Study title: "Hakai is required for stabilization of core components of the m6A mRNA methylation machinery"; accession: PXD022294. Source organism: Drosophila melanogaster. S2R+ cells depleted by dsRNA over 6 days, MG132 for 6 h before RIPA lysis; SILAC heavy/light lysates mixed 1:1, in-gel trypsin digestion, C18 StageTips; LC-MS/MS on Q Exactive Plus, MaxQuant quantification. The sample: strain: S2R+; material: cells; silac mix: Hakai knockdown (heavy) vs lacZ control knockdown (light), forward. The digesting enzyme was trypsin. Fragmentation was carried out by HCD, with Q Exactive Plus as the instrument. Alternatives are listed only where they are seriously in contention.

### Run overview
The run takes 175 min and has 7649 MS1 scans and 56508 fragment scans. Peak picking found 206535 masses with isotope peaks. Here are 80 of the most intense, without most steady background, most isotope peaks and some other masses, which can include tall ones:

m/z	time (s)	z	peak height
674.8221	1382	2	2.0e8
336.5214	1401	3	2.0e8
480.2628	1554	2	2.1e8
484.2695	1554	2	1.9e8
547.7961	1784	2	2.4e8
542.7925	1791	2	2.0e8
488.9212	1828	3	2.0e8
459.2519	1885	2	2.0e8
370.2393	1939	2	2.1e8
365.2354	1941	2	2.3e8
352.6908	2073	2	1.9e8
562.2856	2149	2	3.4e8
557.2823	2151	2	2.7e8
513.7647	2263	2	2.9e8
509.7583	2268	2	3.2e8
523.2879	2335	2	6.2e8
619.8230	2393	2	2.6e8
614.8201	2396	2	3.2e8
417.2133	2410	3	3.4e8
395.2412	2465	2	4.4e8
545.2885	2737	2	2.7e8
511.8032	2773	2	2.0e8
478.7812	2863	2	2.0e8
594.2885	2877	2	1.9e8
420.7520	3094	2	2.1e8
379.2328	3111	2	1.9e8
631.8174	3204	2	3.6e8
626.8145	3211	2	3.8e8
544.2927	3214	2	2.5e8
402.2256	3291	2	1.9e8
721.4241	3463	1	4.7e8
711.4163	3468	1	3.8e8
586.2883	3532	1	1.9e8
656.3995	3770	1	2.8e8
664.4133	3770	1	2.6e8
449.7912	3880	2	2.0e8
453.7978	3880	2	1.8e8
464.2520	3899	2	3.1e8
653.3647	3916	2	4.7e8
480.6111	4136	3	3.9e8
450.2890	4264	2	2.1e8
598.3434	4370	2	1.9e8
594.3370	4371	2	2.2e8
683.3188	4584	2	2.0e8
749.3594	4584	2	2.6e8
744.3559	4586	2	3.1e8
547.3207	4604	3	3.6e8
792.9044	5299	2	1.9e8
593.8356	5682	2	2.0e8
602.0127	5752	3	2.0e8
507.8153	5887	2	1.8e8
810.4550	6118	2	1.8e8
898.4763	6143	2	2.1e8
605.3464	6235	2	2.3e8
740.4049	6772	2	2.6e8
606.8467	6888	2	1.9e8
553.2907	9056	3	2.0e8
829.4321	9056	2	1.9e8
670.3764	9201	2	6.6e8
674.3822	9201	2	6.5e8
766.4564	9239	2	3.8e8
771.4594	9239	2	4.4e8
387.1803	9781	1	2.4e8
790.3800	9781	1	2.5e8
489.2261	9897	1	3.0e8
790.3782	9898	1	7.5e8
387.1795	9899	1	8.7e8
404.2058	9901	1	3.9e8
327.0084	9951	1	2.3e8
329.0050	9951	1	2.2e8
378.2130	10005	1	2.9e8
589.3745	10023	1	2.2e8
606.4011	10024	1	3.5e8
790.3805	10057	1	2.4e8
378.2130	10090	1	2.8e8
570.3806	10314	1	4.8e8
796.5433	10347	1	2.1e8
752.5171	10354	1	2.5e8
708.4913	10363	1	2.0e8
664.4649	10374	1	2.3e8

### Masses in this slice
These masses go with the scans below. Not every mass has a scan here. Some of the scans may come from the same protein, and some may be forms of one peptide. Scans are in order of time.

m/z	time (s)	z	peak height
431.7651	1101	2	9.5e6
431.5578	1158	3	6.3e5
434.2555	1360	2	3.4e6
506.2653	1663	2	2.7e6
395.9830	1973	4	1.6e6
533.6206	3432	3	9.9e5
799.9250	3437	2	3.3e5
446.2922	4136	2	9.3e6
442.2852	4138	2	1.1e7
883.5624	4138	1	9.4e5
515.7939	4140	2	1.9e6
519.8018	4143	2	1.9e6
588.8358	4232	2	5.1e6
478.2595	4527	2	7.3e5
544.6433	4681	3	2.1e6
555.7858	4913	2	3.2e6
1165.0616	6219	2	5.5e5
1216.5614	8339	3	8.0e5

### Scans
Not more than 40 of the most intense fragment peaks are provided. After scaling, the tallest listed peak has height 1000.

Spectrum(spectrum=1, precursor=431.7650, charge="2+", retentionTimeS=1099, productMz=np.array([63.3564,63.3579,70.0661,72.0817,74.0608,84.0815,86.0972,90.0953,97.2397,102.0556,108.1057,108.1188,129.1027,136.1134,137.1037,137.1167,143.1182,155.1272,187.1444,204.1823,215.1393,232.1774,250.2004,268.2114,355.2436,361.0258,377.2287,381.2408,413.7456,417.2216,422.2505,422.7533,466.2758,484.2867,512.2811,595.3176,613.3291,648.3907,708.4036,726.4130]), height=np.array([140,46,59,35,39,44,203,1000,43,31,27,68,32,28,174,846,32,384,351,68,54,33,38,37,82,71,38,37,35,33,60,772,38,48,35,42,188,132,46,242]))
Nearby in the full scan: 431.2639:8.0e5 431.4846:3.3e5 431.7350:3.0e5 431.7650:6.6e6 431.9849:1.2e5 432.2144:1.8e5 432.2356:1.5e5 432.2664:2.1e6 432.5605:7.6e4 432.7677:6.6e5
Fragment ions: y1 +K(+8) at 155.1272 | y4 +SLE at 484.2867 | y5 +E at 613.3291 | y6 +I at 726.4130 | b2 +K(+8)I at 250.2004 | b4 +ES at 466.2758 | b6 +LE at 708.4036 | y1-H2O at 137.1167 | y5-H2O at 595.3176 | immonium L/I at 86.0972 | immonium E at 102.0556
Candidate: K(+8)IESLEK(+8)
ID confidence: confident

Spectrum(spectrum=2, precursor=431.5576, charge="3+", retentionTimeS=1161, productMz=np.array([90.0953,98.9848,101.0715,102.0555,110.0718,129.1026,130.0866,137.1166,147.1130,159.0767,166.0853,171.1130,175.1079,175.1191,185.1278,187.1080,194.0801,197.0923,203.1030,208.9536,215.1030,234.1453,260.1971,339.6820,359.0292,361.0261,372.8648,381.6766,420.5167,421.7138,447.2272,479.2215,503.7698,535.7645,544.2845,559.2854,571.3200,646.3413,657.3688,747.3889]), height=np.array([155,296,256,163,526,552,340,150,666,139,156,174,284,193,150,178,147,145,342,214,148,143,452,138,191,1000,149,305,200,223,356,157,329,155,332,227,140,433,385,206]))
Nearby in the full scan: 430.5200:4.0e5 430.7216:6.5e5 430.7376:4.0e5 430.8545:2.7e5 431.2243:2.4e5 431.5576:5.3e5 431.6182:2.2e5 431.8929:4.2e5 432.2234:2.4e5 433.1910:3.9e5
Fragment ions: y1 +R(+10) at 185.1278 | y5++ at 339.6820 | y8++ +GSA at 447.2272 | y9++ +L at 503.7698 | b2 +AS at 159.0767 | y10-NH3++ at 559.2854 | immonium Q at 101.0715 | immonium E at 102.0555 | immonium H at 110.0718
Candidate: ASQLGSAHEVQR(+10)
ID confidence: tentative

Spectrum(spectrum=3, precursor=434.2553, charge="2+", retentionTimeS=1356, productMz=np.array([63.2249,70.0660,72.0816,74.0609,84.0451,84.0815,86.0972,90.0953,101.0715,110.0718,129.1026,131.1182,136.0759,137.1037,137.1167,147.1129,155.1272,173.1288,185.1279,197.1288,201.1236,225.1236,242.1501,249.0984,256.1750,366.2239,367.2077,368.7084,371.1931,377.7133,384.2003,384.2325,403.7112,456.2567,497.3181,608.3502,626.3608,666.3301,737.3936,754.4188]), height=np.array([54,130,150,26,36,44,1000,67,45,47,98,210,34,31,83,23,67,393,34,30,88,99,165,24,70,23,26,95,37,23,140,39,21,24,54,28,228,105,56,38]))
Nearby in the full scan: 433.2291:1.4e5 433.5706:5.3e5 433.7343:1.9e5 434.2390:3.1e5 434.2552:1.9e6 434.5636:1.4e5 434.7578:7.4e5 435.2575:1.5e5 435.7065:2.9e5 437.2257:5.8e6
Fragment ions: y1 +K(+8) at 155.1272 | y2 +T at 256.1750 | y3 +Q at 384.2325 | y4 +I at 497.3181 | y5 +E at 626.3608 | y6 +Q at 754.4188 | y6++ at 377.7133 | b2 +LQ at 242.1501 | b3 +E at 371.1931 | y1-H2O at 137.1167 | y3-H2O at 366.2239 | y3-NH3 at 367.2077 | y5-H2O at 608.3502 | y6-NH3 at 737.3936 | y6-H2O++ at 368.7084 | b2-NH3 at 225.1236 | immonium T at 74.0609 | immonium E-H2O at 84.0451 | immonium L/I at 86.0972 | immonium Q at 101.0715
Candidate: LQEIQTK(+8)
ID confidence: confident

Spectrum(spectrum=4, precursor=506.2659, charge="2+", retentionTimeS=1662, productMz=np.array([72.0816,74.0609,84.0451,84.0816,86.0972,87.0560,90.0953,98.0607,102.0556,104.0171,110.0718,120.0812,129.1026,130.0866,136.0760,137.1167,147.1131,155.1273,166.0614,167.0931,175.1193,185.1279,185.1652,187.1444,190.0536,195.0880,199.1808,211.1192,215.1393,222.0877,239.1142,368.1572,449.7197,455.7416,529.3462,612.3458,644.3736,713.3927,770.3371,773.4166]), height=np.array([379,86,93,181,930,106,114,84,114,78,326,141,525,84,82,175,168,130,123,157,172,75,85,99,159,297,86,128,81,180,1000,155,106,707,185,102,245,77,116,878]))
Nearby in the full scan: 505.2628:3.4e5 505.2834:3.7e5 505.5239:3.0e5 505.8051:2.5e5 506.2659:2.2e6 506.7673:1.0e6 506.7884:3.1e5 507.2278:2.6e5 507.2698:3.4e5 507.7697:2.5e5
Fragment ions: y1 +R at 175.1193 | y4 +LQL at 529.3462 | y5 +D at 644.3736 | y6 +E at 773.4166 | y7++ +H at 455.7416 | b2 +TH at 239.1142 | b3 +E at 368.1572 | a1 at 74.0609 | a2 at 211.1192 | immonium E-H2O at 84.0451 | immonium L/I at 86.0972 | immonium E at 102.0556 | immonium H at 110.0718
Candidate: THEDLQLR
ID confidence: confident

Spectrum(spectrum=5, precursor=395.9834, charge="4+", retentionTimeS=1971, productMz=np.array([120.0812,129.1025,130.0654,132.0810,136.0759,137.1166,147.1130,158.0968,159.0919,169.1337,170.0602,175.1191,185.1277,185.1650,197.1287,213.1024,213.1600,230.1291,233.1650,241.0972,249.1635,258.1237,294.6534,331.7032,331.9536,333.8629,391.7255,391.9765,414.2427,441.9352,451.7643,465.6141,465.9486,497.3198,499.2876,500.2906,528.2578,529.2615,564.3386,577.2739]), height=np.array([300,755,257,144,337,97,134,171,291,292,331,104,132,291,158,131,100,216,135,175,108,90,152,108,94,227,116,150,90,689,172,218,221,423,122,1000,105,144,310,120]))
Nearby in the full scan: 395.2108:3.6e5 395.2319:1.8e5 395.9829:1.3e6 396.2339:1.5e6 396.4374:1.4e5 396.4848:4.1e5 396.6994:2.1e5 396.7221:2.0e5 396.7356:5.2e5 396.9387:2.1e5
Fragment ions: y1 +R at 175.1191 | y4 +PKP at 497.3198 | y4++ at 249.1635 | y8++ at 451.7643 | y9++ +P at 500.2906 | y9+++ at 333.8629 | y10++ +K at 564.3386 | y12+++ +PV at 441.9352 | y12++++ at 331.7032 | y13+++ +A at 465.6141 | b2 +WA at 258.1237 | a2 at 230.1291 | prec-NH3++++ at 391.7255 | int. PV-CO at 169.1337 | int. PV at 197.1287 | immonium Y at 136.0759 | immonium W at 159.0919 | y12++++ 13C at 331.9536 | prec-NH3++++ 13C at 391.9765 | y13+++ 13C at 465.9486
Candidate: WAPVKPGGYKPKPR
ID confidence: confident

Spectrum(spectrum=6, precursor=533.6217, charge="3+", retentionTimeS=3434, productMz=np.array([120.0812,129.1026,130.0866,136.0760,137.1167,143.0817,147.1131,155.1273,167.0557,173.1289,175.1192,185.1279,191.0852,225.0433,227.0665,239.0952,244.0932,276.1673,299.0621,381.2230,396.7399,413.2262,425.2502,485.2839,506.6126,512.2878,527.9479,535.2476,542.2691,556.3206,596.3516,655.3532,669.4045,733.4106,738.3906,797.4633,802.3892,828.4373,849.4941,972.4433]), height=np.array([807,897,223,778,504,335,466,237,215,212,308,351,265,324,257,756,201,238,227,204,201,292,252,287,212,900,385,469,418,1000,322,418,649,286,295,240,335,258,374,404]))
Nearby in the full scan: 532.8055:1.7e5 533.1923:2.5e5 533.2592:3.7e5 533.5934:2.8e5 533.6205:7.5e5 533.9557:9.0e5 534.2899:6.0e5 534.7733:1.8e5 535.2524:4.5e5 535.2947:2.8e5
Fragment ions: y1 +R at 175.1192 | y2 +T at 276.1673 | y3 +H at 413.2262 | y4 +E at 542.2691 | y5 +L at 655.3532 | y6 +M(ox) at 802.3892 | b4 at 485.2839 | b5 +A at 556.3206 | b6 +L at 669.4045 | b7 +Q at 797.4633 | y6-CH4SO at 738.3906 | prec-CH4SO+++ at 512.2878 | prec-NH3+++ at 527.9479
Candidate: RISQALQM(ox)LEHTR
ID confidence: confident

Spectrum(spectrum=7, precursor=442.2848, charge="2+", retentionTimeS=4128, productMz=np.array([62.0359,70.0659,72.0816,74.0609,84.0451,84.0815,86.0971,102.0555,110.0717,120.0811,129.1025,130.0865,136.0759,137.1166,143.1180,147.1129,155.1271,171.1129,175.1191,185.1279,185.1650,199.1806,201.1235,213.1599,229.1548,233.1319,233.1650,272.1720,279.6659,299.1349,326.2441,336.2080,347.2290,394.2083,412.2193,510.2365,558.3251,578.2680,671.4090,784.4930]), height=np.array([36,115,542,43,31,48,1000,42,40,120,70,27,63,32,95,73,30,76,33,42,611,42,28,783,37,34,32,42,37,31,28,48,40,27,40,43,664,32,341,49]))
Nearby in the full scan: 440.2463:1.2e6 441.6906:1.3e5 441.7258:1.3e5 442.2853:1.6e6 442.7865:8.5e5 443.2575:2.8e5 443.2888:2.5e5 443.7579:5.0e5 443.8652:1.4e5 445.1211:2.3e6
Fragment ions: y1 +K at 147.1129 | y3 +SL at 347.2290 | y5 +PN at 558.3251 | y5++ at 279.6659 | y6 +I at 671.4090 | y6++ at 336.2080 | y7 +L at 784.4930 | b2 +VL at 213.1599 | b3 +I at 326.2441 | y1-H2O at 129.1025 | y1-NH3 at 130.0865 | a2 at 185.1650 | int. SL at 201.1235 | int. PNS at 299.1349 | int. IPNS at 412.2193 | immonium P at 70.0659 | immonium V at 72.0816 | immonium K-NH3 at 84.0815 | immonium L/I at 86.0971
Candidate: VLIPNSLK
ID confidence: confident

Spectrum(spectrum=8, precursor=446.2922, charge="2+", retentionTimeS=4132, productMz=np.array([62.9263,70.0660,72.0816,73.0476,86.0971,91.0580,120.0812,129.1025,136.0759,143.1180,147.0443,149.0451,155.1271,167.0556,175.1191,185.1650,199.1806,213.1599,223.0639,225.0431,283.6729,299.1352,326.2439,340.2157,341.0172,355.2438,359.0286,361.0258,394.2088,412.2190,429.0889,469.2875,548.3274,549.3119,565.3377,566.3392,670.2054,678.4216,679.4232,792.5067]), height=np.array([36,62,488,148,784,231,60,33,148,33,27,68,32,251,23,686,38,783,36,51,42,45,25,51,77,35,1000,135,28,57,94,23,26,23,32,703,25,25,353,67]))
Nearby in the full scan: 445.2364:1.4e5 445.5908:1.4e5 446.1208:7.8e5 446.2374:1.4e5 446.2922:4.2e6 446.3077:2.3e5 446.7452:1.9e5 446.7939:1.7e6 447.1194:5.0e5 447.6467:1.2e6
Against scan 7, this peptide measures about 8.01 Da heavier. Recurring here: that scan's b2 and b3. Shifted by that mass, divided by the ion's charge: scan 7's y1 to 155.1271, y3 to 355.2438, y5 to 566.3392, y5++ to 283.6729, y6 to 679.4232.
Fragment ions: y1 +K(+8) at 155.1271 | y3 +SL at 355.2438 | y4 +N at 469.2875 | y5 +P at 566.3392 | y5++ at 283.6729 | y6 +I at 679.4232 | y6++ at 340.2157 | y7 +L at 792.5067 | b2 +VL at 213.1599 | b3 +I at 326.2439 | y5-H2O at 548.3274 | y5-NH3 at 549.3119 | a2 at 185.1650 | int. PNS at 299.1352 | int. IPNS at 412.2190 | immonium P at 70.0660 | immonium V at 72.0816 | immonium L/I at 86.0971
Candidate: VLIPNSLK(+8)
ID confidence: confident

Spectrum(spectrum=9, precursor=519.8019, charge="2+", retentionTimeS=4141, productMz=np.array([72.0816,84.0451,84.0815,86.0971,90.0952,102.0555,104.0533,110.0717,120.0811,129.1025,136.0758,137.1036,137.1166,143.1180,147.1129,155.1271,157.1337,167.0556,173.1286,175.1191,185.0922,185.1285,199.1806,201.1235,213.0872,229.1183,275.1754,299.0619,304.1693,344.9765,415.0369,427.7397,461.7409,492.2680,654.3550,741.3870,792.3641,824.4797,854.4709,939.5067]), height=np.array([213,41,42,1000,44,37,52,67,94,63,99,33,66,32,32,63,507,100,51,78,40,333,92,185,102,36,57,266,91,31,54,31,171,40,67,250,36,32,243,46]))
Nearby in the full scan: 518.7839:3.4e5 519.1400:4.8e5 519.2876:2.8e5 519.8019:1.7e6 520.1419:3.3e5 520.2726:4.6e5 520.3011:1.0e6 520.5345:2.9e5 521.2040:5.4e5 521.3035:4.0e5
Fragment ions: y1 +K(+8) at 155.1271 | y6 at 654.3550 | y7 +S at 741.3870 | y8 +I at 854.4709 | y8++ at 427.7397 | b2 +AI at 185.1285 | y1-H2O at 137.1166 | a2 at 157.1337 | int. IS-CO at 173.1286 | int. IS at 201.1235 | immonium E-H2O at 84.0451 | immonium L/I at 86.0971 | immonium E at 102.0555
Candidate: AIISADELAK(+8)
ID confidence: leaning

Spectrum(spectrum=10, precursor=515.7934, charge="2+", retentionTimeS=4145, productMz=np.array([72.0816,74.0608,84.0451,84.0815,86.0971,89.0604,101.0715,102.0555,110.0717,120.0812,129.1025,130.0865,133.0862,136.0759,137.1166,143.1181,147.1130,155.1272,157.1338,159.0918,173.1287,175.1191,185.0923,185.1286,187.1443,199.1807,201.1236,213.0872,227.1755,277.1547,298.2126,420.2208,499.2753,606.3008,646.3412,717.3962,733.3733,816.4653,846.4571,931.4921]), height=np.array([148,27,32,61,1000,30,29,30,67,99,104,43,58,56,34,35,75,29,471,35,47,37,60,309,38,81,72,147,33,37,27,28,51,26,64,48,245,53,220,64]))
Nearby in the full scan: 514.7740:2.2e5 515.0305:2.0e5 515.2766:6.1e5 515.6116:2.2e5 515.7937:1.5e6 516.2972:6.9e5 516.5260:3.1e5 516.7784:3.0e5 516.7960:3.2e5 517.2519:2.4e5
Fragment ions: y1 +K at 147.1130 | y6 at 646.3412 | y7 +S at 733.3733 | y8 +I at 846.4571 | b2 +AI at 185.1286 | b3 +I at 298.2126 | y1-H2O at 129.1025 | y1-NH3 at 130.0865 | y2-NH3 at 201.1236 | a2 at 157.1338 | int. II-CO at 199.1807 | int. II at 227.1755 | immonium E-H2O at 84.0451 | immonium K-NH3 at 84.0815 | immonium L/I at 86.0971 | immonium E at 102.0555
Candidate: AIISADELAK
ID confidence: fairly confident

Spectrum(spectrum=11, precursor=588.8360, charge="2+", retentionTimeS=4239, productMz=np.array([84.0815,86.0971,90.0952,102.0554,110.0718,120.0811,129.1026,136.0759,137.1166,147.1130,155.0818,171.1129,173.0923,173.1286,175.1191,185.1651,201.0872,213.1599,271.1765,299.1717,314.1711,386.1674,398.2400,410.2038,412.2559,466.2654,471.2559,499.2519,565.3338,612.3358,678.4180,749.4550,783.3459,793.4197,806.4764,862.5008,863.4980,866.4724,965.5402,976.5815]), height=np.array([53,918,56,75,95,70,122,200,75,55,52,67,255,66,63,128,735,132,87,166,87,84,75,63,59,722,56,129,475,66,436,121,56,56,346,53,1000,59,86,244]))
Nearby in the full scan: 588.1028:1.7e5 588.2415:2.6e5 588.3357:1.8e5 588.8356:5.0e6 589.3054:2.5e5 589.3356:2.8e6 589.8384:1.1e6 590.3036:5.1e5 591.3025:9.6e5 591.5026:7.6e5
Fragment ions: y4 at 466.2654 | y5 +V at 565.3338 | y6 +I at 678.4180 | y7 +A at 749.4550 | y8 +G at 806.4764 | y9 +G at 863.4980 | y10 +I at 976.5815 | b2 +AE at 201.0872 | b3 +I at 314.1711 | b6 +GGA at 499.2519 | b7 +I at 612.3358 | b5-H2O at 410.2038 | a2 at 173.0923 | a6 at 471.2559 | int. IG at 171.1129 | int. IV-CO at 185.1651 | int. IV at 213.1599 | int. IGGA at 299.1717 | immonium L/I at 86.0971 | immonium E at 102.0554
Candidate: AEIGGAIVPSPR(+10)
ID confidence: confident

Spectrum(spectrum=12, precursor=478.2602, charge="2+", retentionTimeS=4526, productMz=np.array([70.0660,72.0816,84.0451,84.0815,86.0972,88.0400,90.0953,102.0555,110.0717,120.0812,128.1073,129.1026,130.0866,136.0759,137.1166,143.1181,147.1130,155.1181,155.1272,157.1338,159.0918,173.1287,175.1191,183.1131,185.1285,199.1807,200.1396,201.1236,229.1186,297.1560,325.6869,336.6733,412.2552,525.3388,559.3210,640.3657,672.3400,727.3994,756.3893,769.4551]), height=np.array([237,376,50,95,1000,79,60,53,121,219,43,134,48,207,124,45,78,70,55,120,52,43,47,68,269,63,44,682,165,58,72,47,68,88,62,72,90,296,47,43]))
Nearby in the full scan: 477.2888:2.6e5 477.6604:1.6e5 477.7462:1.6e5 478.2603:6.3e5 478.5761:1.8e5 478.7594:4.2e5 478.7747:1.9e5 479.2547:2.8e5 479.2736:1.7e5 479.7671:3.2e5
Fragment ions: y1 +R(+10) at 185.1285 | y3 +VQ at 412.2552 | y4 +L at 525.3388 | y5 +D at 640.3657 | y6 +S at 727.3994 | b2 +DL at 229.1186 | a1 at 88.0400 | a2 at 201.1236 | immonium V at 72.0816 | immonium Q-NH3 at 84.0451 | immonium L/I at 86.0972
Candidate: DLSDLVQR(+10)
ID confidence: confident

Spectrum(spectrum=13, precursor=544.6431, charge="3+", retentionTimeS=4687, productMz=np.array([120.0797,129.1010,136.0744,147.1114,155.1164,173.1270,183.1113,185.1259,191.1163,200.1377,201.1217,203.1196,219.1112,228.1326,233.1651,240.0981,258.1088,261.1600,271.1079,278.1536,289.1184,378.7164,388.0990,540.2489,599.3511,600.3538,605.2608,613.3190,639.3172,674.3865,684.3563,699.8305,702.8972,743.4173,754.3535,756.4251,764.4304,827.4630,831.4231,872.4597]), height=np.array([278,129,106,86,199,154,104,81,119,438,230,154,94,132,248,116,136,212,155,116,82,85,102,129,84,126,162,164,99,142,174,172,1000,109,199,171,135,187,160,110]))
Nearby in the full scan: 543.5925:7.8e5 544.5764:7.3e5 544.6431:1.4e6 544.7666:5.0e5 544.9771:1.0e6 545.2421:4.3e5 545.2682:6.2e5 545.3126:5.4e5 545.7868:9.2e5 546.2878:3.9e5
Fragment ions: y11++ at 674.3865 | y12++ +G at 702.8972 | b2 +NL at 228.1326 | a2 at 200.1377
Candidate: NLGWERPIVGVHVR
ID confidence: tentative

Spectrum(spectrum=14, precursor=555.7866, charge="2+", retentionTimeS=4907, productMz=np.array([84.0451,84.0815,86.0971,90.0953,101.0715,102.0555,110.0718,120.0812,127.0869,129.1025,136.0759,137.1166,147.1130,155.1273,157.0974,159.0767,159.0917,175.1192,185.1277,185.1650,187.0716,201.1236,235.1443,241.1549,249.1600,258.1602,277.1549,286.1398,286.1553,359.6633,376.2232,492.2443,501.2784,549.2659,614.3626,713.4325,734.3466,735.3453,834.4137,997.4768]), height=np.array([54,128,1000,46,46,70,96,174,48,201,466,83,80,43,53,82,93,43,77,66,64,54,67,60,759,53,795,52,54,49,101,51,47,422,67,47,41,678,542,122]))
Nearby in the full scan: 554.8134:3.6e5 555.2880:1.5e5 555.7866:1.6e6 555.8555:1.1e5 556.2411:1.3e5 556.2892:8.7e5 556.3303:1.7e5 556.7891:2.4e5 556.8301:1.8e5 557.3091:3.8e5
Fragment ions: y1 +R(+10) at 185.1277 | y4 +GYS at 492.2443 | y5 +G at 549.2659 | y6 +W at 735.3453 | y7 +V at 834.4137 | y8 +Y at 997.4768 | b2 +IY at 277.1549 | b3 +V at 376.2232 | y6-NH3++ at 359.6633 | a2 at 249.1600 | int. VW-CO at 258.1602 | int. VW at 286.1553 | immonium L/I at 86.0971 | immonium Y at 136.0759 | immonium W at 159.0917
Candidate: IYVWGGYSR(+10)
ID confidence: confident

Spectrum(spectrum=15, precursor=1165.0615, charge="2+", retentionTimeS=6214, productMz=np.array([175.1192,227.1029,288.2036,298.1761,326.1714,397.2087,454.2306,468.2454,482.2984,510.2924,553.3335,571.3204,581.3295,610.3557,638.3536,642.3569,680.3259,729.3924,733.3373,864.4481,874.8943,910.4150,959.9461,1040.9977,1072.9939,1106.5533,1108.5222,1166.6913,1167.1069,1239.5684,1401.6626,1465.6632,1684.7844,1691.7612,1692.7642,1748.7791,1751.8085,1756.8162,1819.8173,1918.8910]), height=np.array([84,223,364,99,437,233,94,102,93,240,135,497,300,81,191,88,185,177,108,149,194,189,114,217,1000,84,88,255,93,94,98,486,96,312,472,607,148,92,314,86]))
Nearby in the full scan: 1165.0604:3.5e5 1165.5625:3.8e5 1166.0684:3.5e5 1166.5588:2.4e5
Fragment ions: y1 +R at 175.1192 | y2 +L at 288.2036 | y5 +PAD at 571.3204 | y6 +A at 642.3569 | y7 +S at 729.3924 | y11 at 1239.5684 | y13 +PE at 1465.6632 | y13++ at 733.3373 | y15 +PE at 1691.7612 | y16 +G at 1748.7791 | y16++ at 874.8943 | y17 +A at 1819.8173 | y17++ at 910.4150 | y18 +V at 1918.8910 | y18++ at 959.9461 | y20++ +PE at 1072.9939 | y21++ +A at 1108.5222 | b5 at 510.2924 | b6 +A at 581.3295 | b7 +G at 638.3536 | b9 +PE at 864.4481 | y13-CH4SO at 1401.6626 | y16-CH4SO at 1684.7844 | y20-CH4SO++ at 1040.9977 | a5 at 482.2984 | a6 at 553.3335 | a7 at 610.3557 | int. PE at 227.1029 | int. PEV at 326.1714 | int. APEV at 397.2087 | int. PEVAG at 454.2306 | y15 13C at 1692.7642
Candidate: LAPEVAGPEPESM(ox)FESAPADLR
ID confidence: confident

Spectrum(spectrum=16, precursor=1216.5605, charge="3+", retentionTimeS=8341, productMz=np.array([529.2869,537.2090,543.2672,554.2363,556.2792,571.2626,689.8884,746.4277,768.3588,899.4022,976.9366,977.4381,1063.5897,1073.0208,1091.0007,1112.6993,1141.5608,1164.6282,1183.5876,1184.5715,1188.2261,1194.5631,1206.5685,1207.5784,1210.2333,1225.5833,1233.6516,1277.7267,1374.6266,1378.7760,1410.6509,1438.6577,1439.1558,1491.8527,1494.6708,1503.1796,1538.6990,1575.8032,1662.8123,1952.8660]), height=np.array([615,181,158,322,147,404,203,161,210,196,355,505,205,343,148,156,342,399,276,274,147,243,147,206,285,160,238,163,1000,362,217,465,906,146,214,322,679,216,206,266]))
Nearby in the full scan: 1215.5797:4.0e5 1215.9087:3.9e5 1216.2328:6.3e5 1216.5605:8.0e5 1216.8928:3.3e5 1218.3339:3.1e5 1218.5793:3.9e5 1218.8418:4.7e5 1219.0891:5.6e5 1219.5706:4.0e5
Fragment ions: y9 at 1141.5608 | y16 at 1952.8660 | y16++ at 976.9366 | y24++ at 1374.6266 | y26++ +GA at 1438.6577 | y27++ +E at 1503.1796 | b5 at 571.2626 | b9 at 899.4022 | b15 at 1538.6990 | y27-NH3++ at 1494.6708 | b5-NH3 at 554.2363 | a5 at 543.2672 | y16++ 13C at 977.4381 | y26++ 13C at 1439.1558
Candidate: GWNNVAEGAPNDLEAGVPDHGEFEPSLEYEFTR picked at isotope +1
ID confidence: tentative

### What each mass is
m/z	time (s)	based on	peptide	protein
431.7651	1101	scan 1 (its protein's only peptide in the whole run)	K(+8)IESLEK(+8)	CG43867 (rests on one peptide)
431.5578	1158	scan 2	ASQLGSAHEVQR(+10) (uncertain)	alpha-Spec, if the peptide is right
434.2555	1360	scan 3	LQEIQTK(+8)	LD47970p (Q9VTZ7)
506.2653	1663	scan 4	THEDLQLR	FucT6
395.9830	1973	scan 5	WAPVKPGGYKPKPR	LD47970p (Q9VTZ7)
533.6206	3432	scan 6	RISQALQM(ox)LEHTR	FucT6
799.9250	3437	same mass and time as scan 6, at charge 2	RISQALQM(ox)LEHTR	FucT6
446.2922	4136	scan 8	VLIPNSLK(+8)	LD47970p (Q9VTZ7)
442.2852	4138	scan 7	VLIPNSLK	LD47970p (Q9VTZ7)
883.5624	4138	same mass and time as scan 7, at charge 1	VLIPNSLK	LD47970p (Q9VTZ7)
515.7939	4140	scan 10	AIISADELAK	alpha-Spec
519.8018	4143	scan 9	AIISADELAK(+8) (uncertain)	alpha-Spec, if the peptide is right
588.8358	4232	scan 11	AEIGGAIVPSPR(+10)	LD47970p (Q9VTZ7)
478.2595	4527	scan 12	DLSDLVQR(+10)	FucT6
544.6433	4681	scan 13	NLGWERPIVGVHVR (uncertain)	FucT6, if the peptide is right
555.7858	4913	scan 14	IYVWGGYSR(+10)	LD47970p (Q9VTZ7)
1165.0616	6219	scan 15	LAPEVAGPEPESM(ox)FESAPADLR	FucT6
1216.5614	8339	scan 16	GWNNVAEGAPNDLEAGVPDHGEFEPSLEYEFTR picked at isotope +1 (uncertain)	FucT6, if the peptide is right

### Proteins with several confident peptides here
- Scans 3, 5, 7, 8, 11 and 14: 5 peptides of LD47970p (anon-WO0172774.58, Q9VTZ7). These scans cover residues 226-237, 250-258, 292-305, 354-360 and 469-476 of its 509 residues.
- Scans 4, 6, 12 and 15: 4 peptides of Alpha-(1,6)-fucosyltransferase (FucT6, Q9VYV5). These scans cover residues 55-67, 106-127, 235-242 and 563-570 of its 619 residues. Scans 13 and 16 may belong here too.